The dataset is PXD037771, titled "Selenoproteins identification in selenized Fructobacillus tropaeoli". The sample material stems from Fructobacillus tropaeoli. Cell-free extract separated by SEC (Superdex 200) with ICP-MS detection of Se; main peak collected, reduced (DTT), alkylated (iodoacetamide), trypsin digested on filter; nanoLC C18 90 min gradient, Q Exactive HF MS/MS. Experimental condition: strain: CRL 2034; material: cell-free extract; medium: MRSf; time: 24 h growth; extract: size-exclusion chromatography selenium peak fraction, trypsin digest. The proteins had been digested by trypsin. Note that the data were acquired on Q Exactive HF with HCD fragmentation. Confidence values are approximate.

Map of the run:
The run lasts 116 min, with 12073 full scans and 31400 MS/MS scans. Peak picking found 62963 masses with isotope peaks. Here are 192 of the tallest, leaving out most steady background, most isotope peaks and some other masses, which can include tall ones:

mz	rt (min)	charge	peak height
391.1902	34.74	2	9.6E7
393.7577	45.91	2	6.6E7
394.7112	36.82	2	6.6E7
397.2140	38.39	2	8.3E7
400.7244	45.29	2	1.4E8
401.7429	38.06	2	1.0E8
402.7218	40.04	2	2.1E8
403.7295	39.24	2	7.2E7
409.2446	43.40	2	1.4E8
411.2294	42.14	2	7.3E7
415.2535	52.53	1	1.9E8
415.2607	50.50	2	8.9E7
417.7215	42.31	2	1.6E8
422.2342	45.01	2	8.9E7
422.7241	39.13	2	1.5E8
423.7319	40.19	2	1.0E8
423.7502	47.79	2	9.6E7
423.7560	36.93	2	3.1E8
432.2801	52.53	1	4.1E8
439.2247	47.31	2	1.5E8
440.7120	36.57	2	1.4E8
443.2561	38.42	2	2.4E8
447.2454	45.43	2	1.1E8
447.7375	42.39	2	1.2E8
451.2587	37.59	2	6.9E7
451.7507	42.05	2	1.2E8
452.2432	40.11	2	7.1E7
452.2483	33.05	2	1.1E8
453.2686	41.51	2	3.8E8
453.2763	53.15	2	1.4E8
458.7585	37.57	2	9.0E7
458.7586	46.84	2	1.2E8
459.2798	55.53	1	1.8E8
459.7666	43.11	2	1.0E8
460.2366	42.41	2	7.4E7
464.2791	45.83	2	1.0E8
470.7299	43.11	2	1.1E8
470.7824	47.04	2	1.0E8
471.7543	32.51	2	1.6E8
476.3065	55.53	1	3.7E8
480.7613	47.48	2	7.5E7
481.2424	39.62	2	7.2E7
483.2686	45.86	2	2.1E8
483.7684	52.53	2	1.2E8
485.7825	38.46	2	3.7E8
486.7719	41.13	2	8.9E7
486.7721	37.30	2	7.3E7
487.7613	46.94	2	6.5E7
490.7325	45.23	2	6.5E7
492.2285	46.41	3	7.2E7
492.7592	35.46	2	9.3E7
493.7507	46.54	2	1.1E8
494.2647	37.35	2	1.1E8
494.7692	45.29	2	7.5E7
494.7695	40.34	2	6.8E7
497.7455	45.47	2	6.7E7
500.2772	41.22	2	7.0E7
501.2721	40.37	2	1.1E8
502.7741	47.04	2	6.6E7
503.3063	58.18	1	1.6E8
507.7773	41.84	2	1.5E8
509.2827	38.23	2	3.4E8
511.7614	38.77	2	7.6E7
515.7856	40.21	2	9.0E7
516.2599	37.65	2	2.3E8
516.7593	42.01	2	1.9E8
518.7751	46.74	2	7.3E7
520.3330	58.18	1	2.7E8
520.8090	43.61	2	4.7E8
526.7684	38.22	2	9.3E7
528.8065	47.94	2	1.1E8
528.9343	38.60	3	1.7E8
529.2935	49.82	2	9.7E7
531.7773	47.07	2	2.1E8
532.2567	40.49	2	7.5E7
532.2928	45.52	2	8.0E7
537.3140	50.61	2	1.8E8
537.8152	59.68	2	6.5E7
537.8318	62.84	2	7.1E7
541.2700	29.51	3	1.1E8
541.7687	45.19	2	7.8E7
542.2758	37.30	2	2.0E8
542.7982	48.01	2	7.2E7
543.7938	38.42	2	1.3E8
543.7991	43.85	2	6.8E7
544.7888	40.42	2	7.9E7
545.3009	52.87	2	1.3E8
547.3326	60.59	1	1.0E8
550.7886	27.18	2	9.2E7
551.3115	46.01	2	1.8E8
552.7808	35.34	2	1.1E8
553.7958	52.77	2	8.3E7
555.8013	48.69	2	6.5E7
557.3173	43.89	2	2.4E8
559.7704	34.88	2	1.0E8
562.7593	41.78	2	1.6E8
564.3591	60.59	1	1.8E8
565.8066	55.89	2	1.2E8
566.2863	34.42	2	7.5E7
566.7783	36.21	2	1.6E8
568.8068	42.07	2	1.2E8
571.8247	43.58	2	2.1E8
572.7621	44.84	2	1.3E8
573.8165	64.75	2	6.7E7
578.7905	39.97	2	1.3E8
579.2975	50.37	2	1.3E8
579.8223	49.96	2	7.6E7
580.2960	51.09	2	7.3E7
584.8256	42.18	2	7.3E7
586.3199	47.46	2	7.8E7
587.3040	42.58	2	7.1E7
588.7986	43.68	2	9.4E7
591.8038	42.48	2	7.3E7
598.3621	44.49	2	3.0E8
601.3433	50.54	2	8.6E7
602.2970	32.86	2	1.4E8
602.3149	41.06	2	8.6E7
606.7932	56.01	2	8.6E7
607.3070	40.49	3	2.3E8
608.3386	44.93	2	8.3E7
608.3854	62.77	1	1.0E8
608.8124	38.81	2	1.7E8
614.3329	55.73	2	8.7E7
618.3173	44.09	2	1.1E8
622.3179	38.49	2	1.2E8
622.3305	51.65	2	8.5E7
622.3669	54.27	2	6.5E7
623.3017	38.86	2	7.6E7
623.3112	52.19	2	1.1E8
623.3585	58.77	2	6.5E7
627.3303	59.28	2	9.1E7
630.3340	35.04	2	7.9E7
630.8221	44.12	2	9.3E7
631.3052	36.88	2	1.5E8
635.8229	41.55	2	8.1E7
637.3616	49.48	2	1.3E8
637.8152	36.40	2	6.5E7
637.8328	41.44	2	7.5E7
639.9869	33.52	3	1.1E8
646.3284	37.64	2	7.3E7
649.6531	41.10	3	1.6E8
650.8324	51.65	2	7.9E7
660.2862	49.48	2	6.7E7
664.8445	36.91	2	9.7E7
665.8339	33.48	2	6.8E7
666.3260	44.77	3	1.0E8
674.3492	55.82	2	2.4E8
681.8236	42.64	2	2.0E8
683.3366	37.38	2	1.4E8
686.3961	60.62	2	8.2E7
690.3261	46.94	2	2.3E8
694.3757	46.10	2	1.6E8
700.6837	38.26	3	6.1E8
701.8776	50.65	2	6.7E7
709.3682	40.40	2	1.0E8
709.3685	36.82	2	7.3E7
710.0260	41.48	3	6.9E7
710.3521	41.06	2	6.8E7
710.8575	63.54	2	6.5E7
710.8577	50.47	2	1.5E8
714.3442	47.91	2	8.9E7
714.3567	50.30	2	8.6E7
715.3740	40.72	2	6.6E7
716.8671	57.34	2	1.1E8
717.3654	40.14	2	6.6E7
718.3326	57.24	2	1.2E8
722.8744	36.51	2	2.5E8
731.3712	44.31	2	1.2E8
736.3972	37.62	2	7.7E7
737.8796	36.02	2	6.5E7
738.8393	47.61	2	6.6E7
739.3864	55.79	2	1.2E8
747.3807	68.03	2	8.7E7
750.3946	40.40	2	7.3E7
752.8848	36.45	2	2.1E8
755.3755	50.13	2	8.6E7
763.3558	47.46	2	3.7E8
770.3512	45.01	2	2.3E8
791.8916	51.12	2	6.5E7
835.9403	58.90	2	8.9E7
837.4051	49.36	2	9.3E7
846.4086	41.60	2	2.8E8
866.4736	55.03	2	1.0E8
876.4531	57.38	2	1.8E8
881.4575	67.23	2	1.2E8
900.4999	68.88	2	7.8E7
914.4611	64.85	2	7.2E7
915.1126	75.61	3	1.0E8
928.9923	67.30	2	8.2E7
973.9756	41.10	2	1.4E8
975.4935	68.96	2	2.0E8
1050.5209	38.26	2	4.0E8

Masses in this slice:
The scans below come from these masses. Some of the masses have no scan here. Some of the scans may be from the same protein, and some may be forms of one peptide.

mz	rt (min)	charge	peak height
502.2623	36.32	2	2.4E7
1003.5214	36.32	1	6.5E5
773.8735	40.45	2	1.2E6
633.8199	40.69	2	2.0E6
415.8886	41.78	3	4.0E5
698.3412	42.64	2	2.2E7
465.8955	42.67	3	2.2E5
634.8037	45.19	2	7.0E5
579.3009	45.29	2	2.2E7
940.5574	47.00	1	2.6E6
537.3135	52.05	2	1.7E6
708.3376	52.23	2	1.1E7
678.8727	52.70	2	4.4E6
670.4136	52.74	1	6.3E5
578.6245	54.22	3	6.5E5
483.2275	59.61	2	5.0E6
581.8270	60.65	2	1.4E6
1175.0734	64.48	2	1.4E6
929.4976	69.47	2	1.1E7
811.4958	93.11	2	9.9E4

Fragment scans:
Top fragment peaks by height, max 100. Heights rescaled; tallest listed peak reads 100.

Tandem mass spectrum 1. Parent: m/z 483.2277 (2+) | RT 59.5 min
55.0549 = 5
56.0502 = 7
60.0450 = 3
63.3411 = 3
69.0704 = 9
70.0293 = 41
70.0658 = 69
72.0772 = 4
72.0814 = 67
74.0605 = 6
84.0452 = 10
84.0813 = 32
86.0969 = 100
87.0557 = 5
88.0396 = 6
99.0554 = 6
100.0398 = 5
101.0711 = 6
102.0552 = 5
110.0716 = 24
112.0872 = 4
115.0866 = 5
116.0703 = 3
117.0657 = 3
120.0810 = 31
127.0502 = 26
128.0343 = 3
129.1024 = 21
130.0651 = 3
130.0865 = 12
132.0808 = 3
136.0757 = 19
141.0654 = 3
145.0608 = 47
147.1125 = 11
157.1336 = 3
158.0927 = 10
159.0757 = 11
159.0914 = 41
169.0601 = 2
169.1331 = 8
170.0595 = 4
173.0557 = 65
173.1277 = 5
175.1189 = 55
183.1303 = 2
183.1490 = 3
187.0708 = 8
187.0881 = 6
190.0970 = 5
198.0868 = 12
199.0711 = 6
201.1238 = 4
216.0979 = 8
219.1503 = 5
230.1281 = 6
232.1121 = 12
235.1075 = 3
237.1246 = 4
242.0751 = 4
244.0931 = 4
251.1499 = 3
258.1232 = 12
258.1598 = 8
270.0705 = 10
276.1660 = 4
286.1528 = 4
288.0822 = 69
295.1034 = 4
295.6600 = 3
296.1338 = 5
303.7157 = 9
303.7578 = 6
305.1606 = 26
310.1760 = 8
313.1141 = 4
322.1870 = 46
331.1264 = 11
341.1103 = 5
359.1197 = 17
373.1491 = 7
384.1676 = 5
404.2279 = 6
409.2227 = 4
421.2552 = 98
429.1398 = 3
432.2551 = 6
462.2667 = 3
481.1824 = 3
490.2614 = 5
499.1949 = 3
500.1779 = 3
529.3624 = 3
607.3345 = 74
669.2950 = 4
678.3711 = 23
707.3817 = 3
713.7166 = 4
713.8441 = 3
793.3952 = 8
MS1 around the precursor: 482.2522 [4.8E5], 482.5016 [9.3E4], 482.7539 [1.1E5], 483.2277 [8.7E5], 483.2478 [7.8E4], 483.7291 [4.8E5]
First choice: N[Deamidated]GDAWVFR, 0.99
Explained peaks: y1 +R = 175.1189; y2 +F = 322.1870; y3 +V = 421.2552; y4 +W = 607.3345; y5 +A = 678.3711; y6 +D = 793.3952; b2 +N[Deamidated]G = 173.0557; b3 +D = 288.0822; b4 +A = 359.1197; y1-NH3 = 158.0927; y2-NH3 = 305.1606; y3-NH3 = 404.2279; y4-NH3++ = 295.6600; b3-H2O = 270.0705; b4-H2O = 341.1103; a1 = 88.0396; a2 = 145.0608; a4 = 331.1264; int. DA-CO = 159.0757; int. DA = 187.0708; int. AW-CO = 230.1281; int. GDA = 244.0931; int. AW = 258.1232; int. WV-CO = 258.1598; int. WV = 286.1528; int. DAW = 373.1491; imm(V) = 72.0814; imm(R-NH3) = 112.0872; imm(F) = 120.0810; imm(W) = 159.0914

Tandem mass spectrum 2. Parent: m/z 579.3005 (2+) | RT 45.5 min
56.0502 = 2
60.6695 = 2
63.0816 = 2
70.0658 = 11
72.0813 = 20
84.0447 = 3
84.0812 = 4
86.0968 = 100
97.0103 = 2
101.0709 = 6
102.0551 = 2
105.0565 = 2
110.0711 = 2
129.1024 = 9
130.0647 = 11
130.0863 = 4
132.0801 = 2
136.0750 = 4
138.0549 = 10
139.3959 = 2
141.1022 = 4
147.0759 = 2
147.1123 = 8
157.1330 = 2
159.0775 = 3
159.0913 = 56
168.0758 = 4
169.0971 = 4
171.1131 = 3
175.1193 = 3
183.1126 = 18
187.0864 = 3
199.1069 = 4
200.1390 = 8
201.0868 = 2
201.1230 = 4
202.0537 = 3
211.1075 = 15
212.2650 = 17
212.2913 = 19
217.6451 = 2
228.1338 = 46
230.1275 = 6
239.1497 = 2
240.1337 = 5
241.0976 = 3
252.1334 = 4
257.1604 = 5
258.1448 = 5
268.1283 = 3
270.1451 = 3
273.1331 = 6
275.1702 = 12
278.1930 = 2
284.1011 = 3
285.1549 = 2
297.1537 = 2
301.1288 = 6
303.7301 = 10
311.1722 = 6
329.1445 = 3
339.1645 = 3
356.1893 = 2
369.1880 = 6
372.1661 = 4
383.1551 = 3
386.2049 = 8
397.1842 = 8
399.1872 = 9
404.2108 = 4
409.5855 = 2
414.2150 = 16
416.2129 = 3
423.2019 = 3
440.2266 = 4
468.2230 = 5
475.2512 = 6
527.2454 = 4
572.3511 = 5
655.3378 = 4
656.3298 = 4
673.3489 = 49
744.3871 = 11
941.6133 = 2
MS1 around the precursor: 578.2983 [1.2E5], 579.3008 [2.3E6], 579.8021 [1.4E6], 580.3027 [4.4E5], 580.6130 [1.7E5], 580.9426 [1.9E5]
First choice: LNWAPTAEQK, 0.99
Explained peaks: y1 +K = 147.1123; y2 +Q = 275.1702; y3 +E = 404.2108; y4 +A = 475.2512; y6 +PT = 673.3489; y7 +A = 744.3871; b2 +LN = 228.1338; b3 +W = 414.2150; y1-H2O = 129.1024; y1-NH3 = 130.0863; y2-H2O = 257.1604; y2-NH3 = 258.1448; y3-H2O = 386.2049; y6-H2O = 655.3378; y6-NH3 = 656.3298; b2-NH3 = 211.1075; b3-NH3 = 397.1842; b4-NH3 = 468.2230; a2 = 200.1390; int. AP-CO = 141.1022; int. AP = 169.0971; int. PT-CO = 171.1131; int. PT = 199.1069; int. AE = 201.0868; int. APT-H2O = 252.1334; int. APT = 270.1451; int. NW-CO = 273.1331; int. NW = 301.1288; int. AEQ = 329.1445; int. NWA = 372.1661; int. PTAE = 399.1872; int. PTAEQ = 527.2454; imm(P) = 70.0658; imm(E-H2O) = 84.0447; imm(K-NH3) = 84.0812; imm(L/I) = 86.0968; imm(Q) = 101.0709; imm(E) = 102.0551; imm(W) = 159.0913

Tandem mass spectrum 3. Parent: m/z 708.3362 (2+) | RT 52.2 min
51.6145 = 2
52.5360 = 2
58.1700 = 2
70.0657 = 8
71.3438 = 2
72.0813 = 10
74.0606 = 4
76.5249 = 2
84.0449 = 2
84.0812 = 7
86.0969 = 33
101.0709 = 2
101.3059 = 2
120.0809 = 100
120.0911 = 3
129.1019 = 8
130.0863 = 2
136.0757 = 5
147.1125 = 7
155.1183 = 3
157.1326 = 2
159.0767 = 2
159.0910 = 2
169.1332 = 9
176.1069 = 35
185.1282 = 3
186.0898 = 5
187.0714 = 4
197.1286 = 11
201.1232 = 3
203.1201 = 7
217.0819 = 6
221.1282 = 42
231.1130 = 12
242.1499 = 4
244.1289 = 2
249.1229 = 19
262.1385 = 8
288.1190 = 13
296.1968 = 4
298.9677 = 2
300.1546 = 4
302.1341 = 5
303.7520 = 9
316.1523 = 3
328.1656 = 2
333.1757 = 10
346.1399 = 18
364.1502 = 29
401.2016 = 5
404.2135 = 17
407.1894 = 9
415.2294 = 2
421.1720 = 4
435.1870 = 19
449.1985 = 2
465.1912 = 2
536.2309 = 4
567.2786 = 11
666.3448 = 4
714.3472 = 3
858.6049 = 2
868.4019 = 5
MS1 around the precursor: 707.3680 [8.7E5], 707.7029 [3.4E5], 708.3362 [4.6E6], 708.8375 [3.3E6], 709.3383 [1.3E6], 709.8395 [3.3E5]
First choice: FTDAISDVYAADK, 0.99
Explained peaks: y1 +K = 147.1125; y2 +D = 262.1385; y3 +A = 333.1757; y4 +A = 404.2135; y5 +Y = 567.2786; y6 +V = 666.3448; y8 +SD = 868.4019; b2 +FT = 249.1229; b3 +D = 364.1502; b4 +A = 435.1870; y1-H2O = 129.1019; y1-NH3 = 130.0863; y2-H2O = 244.1289; y3-NH3 = 316.1523; b2-H2O = 231.1130; b3-H2O = 346.1399; a2 = 221.1282; a4 = 407.1894; int. AI-CO = 157.1326; int. DA-CO = 159.0767; int. AI = 185.1282; int. DA = 187.0714; int. IS = 201.1232; int. TD = 217.0819; int. TDA = 288.1190; int. DAI = 300.1546; int. SDV = 302.1341; int. TDAI = 401.2016; int. YAAD = 421.1720; imm(V) = 72.0813; imm(T) = 74.0606; imm(K-NH3) = 84.0812; imm(L/I) = 86.0969; imm(F) = 120.0809; imm(Y) = 136.0757

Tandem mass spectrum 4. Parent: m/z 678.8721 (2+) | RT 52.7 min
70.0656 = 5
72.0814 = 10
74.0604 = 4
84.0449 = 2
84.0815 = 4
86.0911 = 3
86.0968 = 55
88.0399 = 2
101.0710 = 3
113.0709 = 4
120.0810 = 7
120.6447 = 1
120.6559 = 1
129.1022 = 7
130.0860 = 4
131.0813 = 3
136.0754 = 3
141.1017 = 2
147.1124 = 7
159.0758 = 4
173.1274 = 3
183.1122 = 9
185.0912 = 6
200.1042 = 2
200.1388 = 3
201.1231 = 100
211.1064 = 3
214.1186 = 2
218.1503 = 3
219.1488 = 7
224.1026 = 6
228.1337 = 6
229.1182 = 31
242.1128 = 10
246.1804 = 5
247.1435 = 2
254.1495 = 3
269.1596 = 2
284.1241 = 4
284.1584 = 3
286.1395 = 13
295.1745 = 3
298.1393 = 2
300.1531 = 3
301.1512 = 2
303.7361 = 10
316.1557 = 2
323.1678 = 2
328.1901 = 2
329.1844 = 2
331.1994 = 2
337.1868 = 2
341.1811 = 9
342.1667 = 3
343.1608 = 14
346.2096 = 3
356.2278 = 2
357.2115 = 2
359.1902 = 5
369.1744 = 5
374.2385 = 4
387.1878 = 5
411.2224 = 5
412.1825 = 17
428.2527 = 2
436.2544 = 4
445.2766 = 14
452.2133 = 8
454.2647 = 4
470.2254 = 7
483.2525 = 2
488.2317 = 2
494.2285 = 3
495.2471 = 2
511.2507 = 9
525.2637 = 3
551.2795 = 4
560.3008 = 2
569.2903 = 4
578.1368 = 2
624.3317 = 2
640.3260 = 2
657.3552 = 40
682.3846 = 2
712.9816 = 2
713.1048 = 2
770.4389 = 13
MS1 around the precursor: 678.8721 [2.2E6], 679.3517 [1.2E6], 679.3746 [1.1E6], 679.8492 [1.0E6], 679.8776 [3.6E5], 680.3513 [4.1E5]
First choice: DIGTTVLPDAQVK, 0.99
Explained peaks: y1 +K = 147.1124; y2 +V = 246.1804; y3 +Q = 374.2385; y4 +A = 445.2766; y5 +D = 560.3008; y6 +P = 657.3552; y6++ = 329.1844; y7 +L = 770.4389; b2 +DI = 229.1182; b3 +G = 286.1395; b4 +T = 387.1878; b5 +T = 488.2317; y1-H2O = 129.1022; y1-NH3 = 130.0860; y3-H2O = 356.2278; y3-NH3 = 357.2115; y4-NH3 = 428.2527; y6-NH3 = 640.3260; b2-H2O = 211.1064; b4-H2O = 369.1744; b5-H2O = 470.2254; b6-H2O = 569.2903; a1 = 88.0399; a2 = 201.1231; a4 = 359.1902; int. GT-CO = 131.0813; int. GT = 159.0758; int. AQ = 200.1042; int. QV-CO = 200.1388; int. QV = 228.1337; int. PDA = 284.1241; int. PDAQ = 412.1825; int. PDAQV = 511.2507; imm(P) = 70.0656; imm(V) = 72.0814; imm(T) = 74.0604; imm(Q-NH3) = 84.0449; imm(K-NH3) = 84.0815; imm(L/I) = 86.0968; imm(Q) = 101.0710

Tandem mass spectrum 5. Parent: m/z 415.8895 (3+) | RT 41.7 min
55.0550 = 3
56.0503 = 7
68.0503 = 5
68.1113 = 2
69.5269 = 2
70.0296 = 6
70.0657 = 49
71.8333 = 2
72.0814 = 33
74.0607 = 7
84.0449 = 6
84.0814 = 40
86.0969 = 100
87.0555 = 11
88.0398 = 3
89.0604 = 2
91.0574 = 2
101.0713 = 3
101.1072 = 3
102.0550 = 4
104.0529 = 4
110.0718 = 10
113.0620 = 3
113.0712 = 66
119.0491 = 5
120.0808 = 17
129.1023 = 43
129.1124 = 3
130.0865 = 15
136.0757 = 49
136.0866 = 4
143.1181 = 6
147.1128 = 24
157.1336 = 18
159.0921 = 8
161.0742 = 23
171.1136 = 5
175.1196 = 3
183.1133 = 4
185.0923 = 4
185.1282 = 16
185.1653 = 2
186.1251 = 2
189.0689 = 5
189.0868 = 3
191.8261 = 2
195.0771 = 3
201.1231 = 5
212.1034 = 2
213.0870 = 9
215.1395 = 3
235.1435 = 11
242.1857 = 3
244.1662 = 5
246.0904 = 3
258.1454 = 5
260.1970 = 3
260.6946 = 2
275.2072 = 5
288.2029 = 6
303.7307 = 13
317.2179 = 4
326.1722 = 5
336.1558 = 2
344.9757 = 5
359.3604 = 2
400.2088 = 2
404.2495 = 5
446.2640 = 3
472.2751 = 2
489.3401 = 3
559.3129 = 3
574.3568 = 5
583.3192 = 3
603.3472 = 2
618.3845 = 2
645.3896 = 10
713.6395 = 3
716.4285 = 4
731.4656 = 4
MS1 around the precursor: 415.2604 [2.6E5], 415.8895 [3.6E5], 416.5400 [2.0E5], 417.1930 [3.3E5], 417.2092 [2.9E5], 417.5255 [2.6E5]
First choice: GMNPDLETLKK, 0.80 / other, 0.20
Explained peaks: y1 +K = 147.1128; y1++ = 74.0607; y2 +K = 275.2072; y4 +TL = 489.3401; y5 +E = 618.3845; y6 +L = 731.4656; y8++ +PD = 472.2751; b2 +GM = 189.0689; y1-H2O = 129.1023; y1-NH3 = 130.0865; a2 = 161.0742; int. PDL = 326.1722; imm(P) = 70.0657; imm(E-H2O) = 84.0449; imm(K-NH3) = 84.0814; imm(L/I) = 86.0969; imm(N) = 87.0555; imm(D) = 88.0398; imm(K) = 101.1072; imm(E) = 102.0550; imm(M) = 104.0529

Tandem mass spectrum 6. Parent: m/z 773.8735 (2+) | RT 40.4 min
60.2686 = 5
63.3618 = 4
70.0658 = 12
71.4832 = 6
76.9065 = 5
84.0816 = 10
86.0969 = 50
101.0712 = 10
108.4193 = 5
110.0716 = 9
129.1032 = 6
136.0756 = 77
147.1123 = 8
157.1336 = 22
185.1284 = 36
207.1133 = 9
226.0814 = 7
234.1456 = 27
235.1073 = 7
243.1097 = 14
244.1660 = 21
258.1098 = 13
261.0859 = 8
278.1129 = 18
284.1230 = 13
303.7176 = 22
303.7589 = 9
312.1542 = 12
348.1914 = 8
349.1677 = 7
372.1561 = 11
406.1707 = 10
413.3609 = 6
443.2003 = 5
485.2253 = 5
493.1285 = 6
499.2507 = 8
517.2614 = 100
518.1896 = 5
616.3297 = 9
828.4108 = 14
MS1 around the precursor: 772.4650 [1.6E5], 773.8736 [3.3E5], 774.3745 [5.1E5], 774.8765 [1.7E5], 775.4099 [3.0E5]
First choice: IAYNQEPDVPADSK, 0.99
Explained peaks: y1 +K = 147.1123; y2 +S = 234.1456; y3 +D = 349.1677; y5 +PA = 517.2614; y6 +V = 616.3297; y8 +PD = 828.4108; b2 +IA = 185.1284; b3 +Y = 348.1914; y1-H2O = 129.1032; y5-H2O = 499.2507; a2 = 157.1336; int. AY-CO = 207.1133; int. AY = 235.1073; int. NQ = 243.1097; int. QE = 258.1098; int. YN = 278.1129; int. PAD = 284.1230; int. PDV = 312.1542; int. YNQ = 406.1707; imm(P) = 70.0658; imm(K-NH3) = 84.0816; imm(L/I) = 86.0969; imm(Q) = 101.0712; imm(Y) = 136.0756

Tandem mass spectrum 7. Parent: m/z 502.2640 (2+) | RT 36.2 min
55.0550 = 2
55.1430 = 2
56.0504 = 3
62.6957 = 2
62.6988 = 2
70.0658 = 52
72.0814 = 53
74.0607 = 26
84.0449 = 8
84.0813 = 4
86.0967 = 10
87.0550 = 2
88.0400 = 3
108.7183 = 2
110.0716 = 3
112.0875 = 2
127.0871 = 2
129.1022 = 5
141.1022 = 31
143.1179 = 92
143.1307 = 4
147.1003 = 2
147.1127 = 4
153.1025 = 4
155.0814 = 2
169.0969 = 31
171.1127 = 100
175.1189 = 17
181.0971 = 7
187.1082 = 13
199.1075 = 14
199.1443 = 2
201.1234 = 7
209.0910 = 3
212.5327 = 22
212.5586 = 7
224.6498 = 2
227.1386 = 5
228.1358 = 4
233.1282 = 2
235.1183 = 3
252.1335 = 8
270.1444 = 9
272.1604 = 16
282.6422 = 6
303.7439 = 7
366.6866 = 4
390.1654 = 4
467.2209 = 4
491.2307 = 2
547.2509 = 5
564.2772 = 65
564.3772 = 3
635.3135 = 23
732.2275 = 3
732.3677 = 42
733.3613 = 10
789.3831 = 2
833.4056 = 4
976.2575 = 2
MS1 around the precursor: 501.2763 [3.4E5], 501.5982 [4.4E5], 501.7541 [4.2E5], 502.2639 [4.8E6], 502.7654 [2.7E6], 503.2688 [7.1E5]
First choice: AVTPAPYER, 0.99
Explained peaks: y1 +R = 175.1189; y3 +YE = 467.2209; y4 +P = 564.2772; y4++ = 282.6422; y5 +A = 635.3135; y6 +P = 732.3677; y6++ = 366.6866; b2 +AV = 171.1127; b3 +T = 272.1604; y4-NH3 = 547.2509; b2-H2O = 153.1025; a2 = 143.1179; int. PA-CO = 141.1022; int. PA = 169.0969; int. TP-H2O = 181.0971; int. TP = 199.1075; int. VT = 201.1234; int. TPA-H2O = 252.1335; int. TPA = 270.1444; int. PYE = 390.1654; imm(P) = 70.0658; imm(V) = 72.0814; imm(T) = 74.0607; imm(E-H2O) = 84.0449; imm(R-NH3) = 112.0875

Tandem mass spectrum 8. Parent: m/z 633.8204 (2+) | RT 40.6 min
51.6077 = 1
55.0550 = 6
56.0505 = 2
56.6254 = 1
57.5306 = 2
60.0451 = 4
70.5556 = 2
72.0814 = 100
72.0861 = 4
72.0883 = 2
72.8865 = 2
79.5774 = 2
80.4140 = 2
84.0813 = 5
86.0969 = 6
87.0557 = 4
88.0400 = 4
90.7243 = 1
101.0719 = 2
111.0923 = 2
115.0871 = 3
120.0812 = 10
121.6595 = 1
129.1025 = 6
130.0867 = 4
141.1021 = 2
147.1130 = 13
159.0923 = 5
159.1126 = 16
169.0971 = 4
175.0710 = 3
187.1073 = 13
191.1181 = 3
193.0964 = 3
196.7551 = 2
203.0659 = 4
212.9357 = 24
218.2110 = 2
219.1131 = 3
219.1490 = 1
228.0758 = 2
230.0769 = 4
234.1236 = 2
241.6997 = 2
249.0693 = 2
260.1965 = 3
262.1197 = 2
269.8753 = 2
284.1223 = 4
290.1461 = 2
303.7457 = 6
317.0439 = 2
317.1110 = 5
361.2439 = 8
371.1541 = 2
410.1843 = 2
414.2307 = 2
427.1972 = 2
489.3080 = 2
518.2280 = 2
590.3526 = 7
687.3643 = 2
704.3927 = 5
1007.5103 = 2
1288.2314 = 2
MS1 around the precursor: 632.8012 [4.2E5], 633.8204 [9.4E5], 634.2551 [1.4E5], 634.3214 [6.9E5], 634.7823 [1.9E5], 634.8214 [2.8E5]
First choice: VSDNFNTQTIK, 0.99
Explained peaks: y1 +K = 147.1130; y2 +I = 260.1965; y3 +T = 361.2439; y5 +TQ = 590.3526; y6 +N = 704.3927; b2 +VS = 187.1073; y1-H2O = 129.1025; y1-NH3 = 130.0867; y6-NH3 = 687.3643; b2-H2O = 169.0971; b3-H2O = 284.1223; a2 = 159.1126; int. SD-CO = 175.0710; int. SD = 203.0659; int. DN = 230.0769; int. NF-CO = 234.1236; int. NF = 262.1197; int. SDN = 317.1110; imm(S) = 60.0451; imm(V) = 72.0814; imm(K-NH3) = 84.0813; imm(L/I) = 86.0969; imm(N) = 87.0557; imm(D) = 88.0400; imm(Q) = 101.0719; imm(F) = 120.0812

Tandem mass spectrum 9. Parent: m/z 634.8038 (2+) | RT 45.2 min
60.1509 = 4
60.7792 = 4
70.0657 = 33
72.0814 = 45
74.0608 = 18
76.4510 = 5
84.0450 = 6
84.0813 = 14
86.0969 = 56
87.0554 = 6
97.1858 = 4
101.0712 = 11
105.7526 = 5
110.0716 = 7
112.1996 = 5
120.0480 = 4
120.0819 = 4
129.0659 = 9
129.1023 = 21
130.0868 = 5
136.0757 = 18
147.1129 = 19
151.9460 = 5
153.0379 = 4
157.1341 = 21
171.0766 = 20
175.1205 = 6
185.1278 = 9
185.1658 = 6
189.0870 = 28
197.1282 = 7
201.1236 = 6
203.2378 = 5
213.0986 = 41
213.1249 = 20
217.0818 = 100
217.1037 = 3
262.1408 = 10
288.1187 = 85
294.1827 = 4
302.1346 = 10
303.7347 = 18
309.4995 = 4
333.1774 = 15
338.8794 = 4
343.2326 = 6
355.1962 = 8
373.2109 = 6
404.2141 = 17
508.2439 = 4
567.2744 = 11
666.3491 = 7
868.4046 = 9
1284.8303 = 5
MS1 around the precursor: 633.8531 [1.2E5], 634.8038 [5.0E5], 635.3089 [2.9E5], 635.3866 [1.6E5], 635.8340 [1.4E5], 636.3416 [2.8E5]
Relative to scan 3, this peptide measures about 147.06 Da lighter. Recurring here: that scan's y1, y2, y3, y4, y5, y6 and y8. Moved by the same mass: that scan's b3 to 217.0818 (b2 here), b4 to 288.1187 (b3 here).
First choice: TDAISDVYAADK, 0.99
Explained peaks: y1 +K = 147.1129; y2 +D = 262.1408; y3 +A = 333.1774; y4 +A = 404.2141; y5 +Y = 567.2744; y6 +V = 666.3491; y8 +SD = 868.4046; b2 +TD = 217.0818; b3 +A = 288.1187; y1-H2O = 129.1023; y1-NH3 = 130.0868; a1 = 74.0608; a2 = 189.0870; int. AI-CO = 157.1341; int. AI = 185.1278; int. IS = 201.1236; int. SDV = 302.1346; imm(V) = 72.0814; imm(K-NH3) = 84.0813; imm(L/I) = 86.0969; imm(Y) = 136.0757

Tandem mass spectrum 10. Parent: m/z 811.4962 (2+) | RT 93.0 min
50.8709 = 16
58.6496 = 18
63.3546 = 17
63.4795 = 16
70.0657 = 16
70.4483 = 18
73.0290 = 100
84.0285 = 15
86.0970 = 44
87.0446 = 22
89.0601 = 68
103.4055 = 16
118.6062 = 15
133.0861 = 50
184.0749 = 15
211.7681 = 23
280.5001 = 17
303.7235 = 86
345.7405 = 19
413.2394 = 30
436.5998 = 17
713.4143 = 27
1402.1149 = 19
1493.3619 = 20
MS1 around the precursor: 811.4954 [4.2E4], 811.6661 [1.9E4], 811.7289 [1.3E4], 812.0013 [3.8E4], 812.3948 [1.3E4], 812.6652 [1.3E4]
First choice: unknown

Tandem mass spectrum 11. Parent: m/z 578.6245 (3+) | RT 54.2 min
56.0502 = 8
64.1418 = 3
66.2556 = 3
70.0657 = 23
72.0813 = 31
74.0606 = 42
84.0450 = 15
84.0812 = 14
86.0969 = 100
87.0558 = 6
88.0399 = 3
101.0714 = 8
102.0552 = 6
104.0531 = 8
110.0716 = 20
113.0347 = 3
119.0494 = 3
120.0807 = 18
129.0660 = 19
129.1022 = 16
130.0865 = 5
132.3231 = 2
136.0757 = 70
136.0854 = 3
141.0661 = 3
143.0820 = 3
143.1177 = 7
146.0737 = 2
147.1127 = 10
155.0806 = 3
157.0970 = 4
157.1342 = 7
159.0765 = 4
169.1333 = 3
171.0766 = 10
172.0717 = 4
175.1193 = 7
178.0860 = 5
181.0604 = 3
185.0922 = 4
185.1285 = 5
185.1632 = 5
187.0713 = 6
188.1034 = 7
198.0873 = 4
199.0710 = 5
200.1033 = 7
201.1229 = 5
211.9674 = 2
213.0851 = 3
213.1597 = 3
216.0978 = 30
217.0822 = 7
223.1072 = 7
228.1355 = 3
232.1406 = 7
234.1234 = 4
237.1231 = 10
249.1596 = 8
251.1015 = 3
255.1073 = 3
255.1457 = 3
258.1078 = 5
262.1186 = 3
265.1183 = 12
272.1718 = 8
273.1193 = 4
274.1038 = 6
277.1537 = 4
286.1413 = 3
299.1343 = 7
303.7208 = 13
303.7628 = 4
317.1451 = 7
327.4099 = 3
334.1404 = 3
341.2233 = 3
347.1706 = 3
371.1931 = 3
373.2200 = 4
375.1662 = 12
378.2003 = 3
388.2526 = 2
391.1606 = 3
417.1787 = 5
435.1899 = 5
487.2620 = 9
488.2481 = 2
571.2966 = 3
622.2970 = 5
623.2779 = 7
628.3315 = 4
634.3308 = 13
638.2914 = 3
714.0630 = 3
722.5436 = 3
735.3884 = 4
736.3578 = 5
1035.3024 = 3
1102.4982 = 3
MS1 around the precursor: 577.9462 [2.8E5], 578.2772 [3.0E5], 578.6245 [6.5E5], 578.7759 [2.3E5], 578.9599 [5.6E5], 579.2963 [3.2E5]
First choice: TNTYIAGELHFNTPR, 0.99
Explained peaks: y1 +R = 175.1193; y2 +P = 272.1718; y3 +T = 373.2200; y4 +N = 487.2620; y5 +F = 634.3308; y10++ = 571.2966; b2 +TN = 216.0978; b3 +T = 317.1451; y2-NH3 = 255.1457; b2-H2O = 198.0873; b2-NH3 = 199.0710; b3-H2O = 299.1343; a1 = 74.0606; a2 = 188.1034; int. AG-CO = 101.0714; int. AG = 129.0660; int. IA-CO = 157.1342; int. GE-CO = 159.0765; int. IA = 185.1285; int. GE = 187.0713; int. FN-CO = 234.1234; int. TY-CO = 237.1231; int. YI-CO = 249.1596; int. AGE = 258.1078; int. FN = 262.1186; int. TY = 265.1183; int. YI = 277.1537; int. IAGE = 371.1931; int. TYI = 378.2003; imm(P) = 70.0657; imm(E-H2O) = 84.0450; imm(L/I) = 86.0969; imm(N) = 87.0558; imm(E) = 102.0552; imm(H) = 110.0716; imm(F) = 120.0807; imm(Y) = 136.0757

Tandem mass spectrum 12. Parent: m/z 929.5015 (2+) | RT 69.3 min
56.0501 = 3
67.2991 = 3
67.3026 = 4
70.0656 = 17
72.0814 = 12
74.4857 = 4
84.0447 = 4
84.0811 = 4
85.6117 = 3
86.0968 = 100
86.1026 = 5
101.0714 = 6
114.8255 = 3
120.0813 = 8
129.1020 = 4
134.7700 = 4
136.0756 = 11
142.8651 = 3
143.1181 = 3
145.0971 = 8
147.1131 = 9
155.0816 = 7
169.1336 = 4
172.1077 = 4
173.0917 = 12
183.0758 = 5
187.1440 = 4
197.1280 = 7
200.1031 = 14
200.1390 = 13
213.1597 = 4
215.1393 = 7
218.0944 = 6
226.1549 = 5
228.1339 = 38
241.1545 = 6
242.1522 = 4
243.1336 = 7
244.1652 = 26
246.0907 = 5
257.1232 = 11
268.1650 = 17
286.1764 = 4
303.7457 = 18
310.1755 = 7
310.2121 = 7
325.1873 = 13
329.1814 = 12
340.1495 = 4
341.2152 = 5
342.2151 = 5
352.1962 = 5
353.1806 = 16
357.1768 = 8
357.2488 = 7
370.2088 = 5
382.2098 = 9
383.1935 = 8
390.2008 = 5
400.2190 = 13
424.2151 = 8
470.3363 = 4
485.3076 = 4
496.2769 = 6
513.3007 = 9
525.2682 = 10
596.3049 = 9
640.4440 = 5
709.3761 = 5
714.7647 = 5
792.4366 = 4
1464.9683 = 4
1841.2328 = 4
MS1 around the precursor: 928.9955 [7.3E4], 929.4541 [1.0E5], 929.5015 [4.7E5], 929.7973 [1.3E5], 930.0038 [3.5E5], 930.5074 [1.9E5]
First choice: QAGLAYEDEAGIVALLPK, 0.99
Explained peaks: y1 +K = 147.1131; y2 +P = 244.1652; y3 +L = 357.2488; y4 +L = 470.3363; y6 +VA = 640.4440; y13++ = 709.3761; b2 +QA = 200.1031; b3 +G = 257.1232; b4 +L = 370.2088; y1-H2O = 129.1020; y2-H2O = 226.1549; y15-H2O++ = 792.4366; b2-NH3 = 183.0758; b4-H2O = 352.1962; b4-NH3 = 353.1806; b5-NH3 = 424.2151; a1 = 101.0714; a2 = 172.1077; a4 = 342.2151; int. IV = 213.1597; int. AGL = 242.1522; imm(P) = 70.0656; imm(V) = 72.0814; imm(E-H2O) = 84.0447; imm(K-NH3) = 84.0811; imm(L/I) = 86.0968; imm(Y) = 136.0756

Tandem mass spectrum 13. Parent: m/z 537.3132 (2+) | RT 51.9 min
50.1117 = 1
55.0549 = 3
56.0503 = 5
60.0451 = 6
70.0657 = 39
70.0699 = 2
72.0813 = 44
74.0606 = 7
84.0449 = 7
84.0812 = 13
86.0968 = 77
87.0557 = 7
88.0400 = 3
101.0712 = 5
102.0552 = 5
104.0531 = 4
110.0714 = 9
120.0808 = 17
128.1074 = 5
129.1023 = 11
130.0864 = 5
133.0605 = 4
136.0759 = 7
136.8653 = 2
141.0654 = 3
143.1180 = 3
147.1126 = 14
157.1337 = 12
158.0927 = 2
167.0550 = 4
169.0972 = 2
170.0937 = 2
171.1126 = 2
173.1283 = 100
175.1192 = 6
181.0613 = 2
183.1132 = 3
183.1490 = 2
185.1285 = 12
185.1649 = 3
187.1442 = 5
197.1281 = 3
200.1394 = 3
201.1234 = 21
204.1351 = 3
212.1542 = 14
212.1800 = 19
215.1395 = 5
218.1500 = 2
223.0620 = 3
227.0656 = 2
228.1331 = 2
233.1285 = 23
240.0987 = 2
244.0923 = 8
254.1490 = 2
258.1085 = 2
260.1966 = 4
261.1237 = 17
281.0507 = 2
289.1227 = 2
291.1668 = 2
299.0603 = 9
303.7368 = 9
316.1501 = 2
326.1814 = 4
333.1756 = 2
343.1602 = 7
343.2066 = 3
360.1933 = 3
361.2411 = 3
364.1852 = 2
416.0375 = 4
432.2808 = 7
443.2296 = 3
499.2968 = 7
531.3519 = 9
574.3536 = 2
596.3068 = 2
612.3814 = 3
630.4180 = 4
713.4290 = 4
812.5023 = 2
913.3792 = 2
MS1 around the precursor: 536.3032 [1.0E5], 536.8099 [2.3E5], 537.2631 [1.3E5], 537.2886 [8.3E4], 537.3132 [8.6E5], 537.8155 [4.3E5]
First choice: SIDQVVATIK, 0.95
Explained peaks: y1 +K = 147.1126; y2 +I = 260.1966; y3 +T = 361.2411; y4 +A = 432.2808; y5 +V = 531.3519; y6 +V = 630.4180; b2 +SI = 201.1234; b3 +D = 316.1501; y1-H2O = 129.1023; y1-NH3 = 130.0864; b2-H2O = 183.1132; a1 = 60.0451; a2 = 173.1283; int. VA-CO = 143.1180; int. VA = 171.1126; int. TI-CO = 187.1442; int. TI-H2O = 197.1281; int. QV-CO = 200.1394; int. TI = 215.1395; int. QV = 228.1331; int. DQ = 244.0923; int. DQV = 343.1602; imm(V) = 72.0813; imm(T) = 74.0606; imm(Q-NH3) = 84.0449; imm(K-NH3) = 84.0812; imm(L/I) = 86.0968; imm(D) = 88.0400; imm(Q) = 101.0712

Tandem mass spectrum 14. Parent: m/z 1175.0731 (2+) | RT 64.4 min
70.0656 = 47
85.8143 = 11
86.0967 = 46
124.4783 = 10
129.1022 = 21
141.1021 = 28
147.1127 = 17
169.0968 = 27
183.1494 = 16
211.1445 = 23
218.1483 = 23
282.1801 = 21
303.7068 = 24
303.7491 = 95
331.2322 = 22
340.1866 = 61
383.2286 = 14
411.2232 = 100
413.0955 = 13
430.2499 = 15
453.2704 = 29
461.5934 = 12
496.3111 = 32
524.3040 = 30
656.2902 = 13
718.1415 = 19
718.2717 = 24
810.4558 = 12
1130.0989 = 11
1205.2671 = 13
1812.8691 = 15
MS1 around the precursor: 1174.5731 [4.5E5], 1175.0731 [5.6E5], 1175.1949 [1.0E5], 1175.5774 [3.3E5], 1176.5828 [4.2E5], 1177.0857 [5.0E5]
First choice: APLEIYESDTMGPQAADDLLAK isolated at M+1, 0.90
Explained peaks: y1 +K = 147.1127; y2 +A = 218.1483; y3 +L = 331.2322; b2 +AP = 169.0968; b3 +L = 282.1801; b4 +E = 411.2232; b5 +I = 524.3040; y1-H2O = 129.1022; a2 = 141.1021; a4 = 383.2286; a5 = 496.3111; int. PL-CO = 183.1494; int. PL = 211.1445; int. PLE = 340.1866; int. PLEI = 453.2704; imm(P) = 70.0656; imm(L/I) = 86.0967

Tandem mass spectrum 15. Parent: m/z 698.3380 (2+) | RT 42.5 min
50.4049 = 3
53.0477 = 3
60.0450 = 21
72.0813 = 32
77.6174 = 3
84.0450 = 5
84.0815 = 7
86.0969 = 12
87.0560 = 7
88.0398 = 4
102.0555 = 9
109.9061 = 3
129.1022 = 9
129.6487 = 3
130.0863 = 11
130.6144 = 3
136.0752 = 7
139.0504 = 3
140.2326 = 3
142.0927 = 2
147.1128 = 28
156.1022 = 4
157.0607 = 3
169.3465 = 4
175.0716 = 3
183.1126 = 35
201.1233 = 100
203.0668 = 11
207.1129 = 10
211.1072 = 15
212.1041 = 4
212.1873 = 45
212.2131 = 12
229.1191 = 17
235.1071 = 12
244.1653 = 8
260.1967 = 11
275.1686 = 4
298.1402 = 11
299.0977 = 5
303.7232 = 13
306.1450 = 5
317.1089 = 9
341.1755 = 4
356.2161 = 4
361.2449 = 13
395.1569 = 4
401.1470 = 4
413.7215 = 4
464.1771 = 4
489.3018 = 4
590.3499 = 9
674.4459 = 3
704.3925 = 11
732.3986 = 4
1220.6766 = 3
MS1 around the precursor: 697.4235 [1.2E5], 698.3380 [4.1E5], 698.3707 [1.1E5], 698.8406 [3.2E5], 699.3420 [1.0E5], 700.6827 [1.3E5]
Relative to scan 8, the neutral mass is about 129.04 Da heavier. Recurring here: that scan's y1, y2, y3, y5 and y6.
First choice: EVSDNFNTQTIK, 0.99
Explained peaks: y1 +K = 147.1128; y2 +I = 260.1967; y3 +T = 361.2449; y4 +Q = 489.3018; y5 +T = 590.3499; y6 +N = 704.3925; b2 +EV = 229.1191; y1-H2O = 129.1022; y1-NH3 = 130.0863; b2-H2O = 211.1072; b3-H2O = 298.1402; a1 = 102.0555; a2 = 201.1233; int. SD-CO = 175.0716; int. SD = 203.0668; int. SDN-H2O = 299.0977; int. SDN = 317.1089; int. SDNF = 464.1771; imm(S) = 60.0450; imm(V) = 72.0813; imm(E-H2O) = 84.0450; imm(K-NH3) = 84.0815; imm(L/I) = 86.0969; imm(N) = 87.0560; imm(D) = 88.0398

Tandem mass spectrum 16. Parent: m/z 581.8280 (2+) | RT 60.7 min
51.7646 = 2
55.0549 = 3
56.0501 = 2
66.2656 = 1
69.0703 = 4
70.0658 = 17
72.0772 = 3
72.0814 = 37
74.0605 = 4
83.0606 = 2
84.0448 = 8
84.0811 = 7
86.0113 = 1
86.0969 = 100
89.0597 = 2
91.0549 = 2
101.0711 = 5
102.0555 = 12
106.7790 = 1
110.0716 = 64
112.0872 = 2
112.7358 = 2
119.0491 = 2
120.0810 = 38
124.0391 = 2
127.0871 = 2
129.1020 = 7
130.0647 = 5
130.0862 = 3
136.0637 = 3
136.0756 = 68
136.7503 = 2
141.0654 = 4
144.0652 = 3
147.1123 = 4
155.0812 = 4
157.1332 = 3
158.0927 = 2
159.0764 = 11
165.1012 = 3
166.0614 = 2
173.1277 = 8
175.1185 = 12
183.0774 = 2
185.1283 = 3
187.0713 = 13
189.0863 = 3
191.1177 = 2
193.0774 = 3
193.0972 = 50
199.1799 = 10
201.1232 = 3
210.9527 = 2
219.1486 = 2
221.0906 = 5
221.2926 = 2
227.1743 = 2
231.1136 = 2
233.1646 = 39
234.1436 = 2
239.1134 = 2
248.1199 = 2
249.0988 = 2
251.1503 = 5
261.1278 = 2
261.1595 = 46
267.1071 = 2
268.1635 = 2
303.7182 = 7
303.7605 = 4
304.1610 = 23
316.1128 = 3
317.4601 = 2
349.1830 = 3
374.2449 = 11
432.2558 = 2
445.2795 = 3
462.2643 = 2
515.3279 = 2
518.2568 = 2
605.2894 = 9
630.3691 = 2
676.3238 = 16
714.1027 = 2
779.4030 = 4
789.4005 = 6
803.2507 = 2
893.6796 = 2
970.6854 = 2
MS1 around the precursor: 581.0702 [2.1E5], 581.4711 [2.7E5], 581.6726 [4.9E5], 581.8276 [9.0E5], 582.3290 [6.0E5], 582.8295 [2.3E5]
First choice: IFLIASVDER, 0.99
Explained peaks: y1 +R = 175.1185; y2 +E = 304.1610; y4 +VD = 518.2568; y5 +S = 605.2894; y6 +A = 676.3238; y7 +I = 789.4005; b2 +IF = 261.1595; b3 +L = 374.2449; y1-NH3 = 158.0927; a2 = 233.1646; int. AS-H2O = 141.0654; int. IA-CO = 157.1332; int. AS = 159.0764; int. IA = 185.1283; int. LI-CO = 199.1799; int. LI = 227.1743; int. FLIA = 445.2795; imm(V) = 72.0814; imm(E-H2O) = 84.0448; imm(L/I) = 86.0969; imm(E) = 102.0555; imm(R-NH3) = 112.0872; imm(F) = 120.0810

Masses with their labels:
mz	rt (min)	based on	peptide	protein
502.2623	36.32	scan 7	AVTPAPYER	zwf
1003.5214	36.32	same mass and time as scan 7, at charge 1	AVTPAPYER	zwf
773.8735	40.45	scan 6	IAYNQEPDVPADSK	zwf
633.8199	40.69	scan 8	VSDNFNTQTIK	zwf
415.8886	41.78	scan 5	GMNPDLETLKK (uncertain)	cmk, if the peptide is right
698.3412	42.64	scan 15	EVSDNFNTQTIK	zwf
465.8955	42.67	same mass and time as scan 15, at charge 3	EVSDNFNTQTIK	zwf
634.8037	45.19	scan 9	TDAISDVYAADK	zwf
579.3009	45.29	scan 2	LNWAPTAEQK	zwf
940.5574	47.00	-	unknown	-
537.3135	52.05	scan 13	SIDQVVATIK	cmk
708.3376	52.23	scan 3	FTDAISDVYAADK	zwf
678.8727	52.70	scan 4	DIGTTVLPDAQVK	cmk
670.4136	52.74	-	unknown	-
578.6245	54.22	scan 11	TNTYIAGELHFNTPR	zwf
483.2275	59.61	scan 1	N[Deamidated]GDAWVFR	zwf
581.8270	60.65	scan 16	IFLIASVDER	cmk
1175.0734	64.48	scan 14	APLEIYESDTMGPQAADDLLAK isolated at M+1	zwf
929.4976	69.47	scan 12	QAGLAYEDEAGIVALLPK	cmk
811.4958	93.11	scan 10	unknown	-

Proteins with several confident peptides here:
- Scans 1, 2, 3, 6, 7, 8, 9, 11, 14 and 15: 10 peptides of Glucose-6-phosphate 1-dehydrogenase (zwf, A0ABN9YYD4). These scans cover residues 298-326, 387-417 and 442-484 of its 486 residues.
- Scans 4, 12, 13 and 16: 4 peptides of Cytidylate kinase (cmk, A0ABN9YJP0). These scans cover residues 50-67, 133-155 and 209-218 of its 225 residues. Scan 5 may belong here too.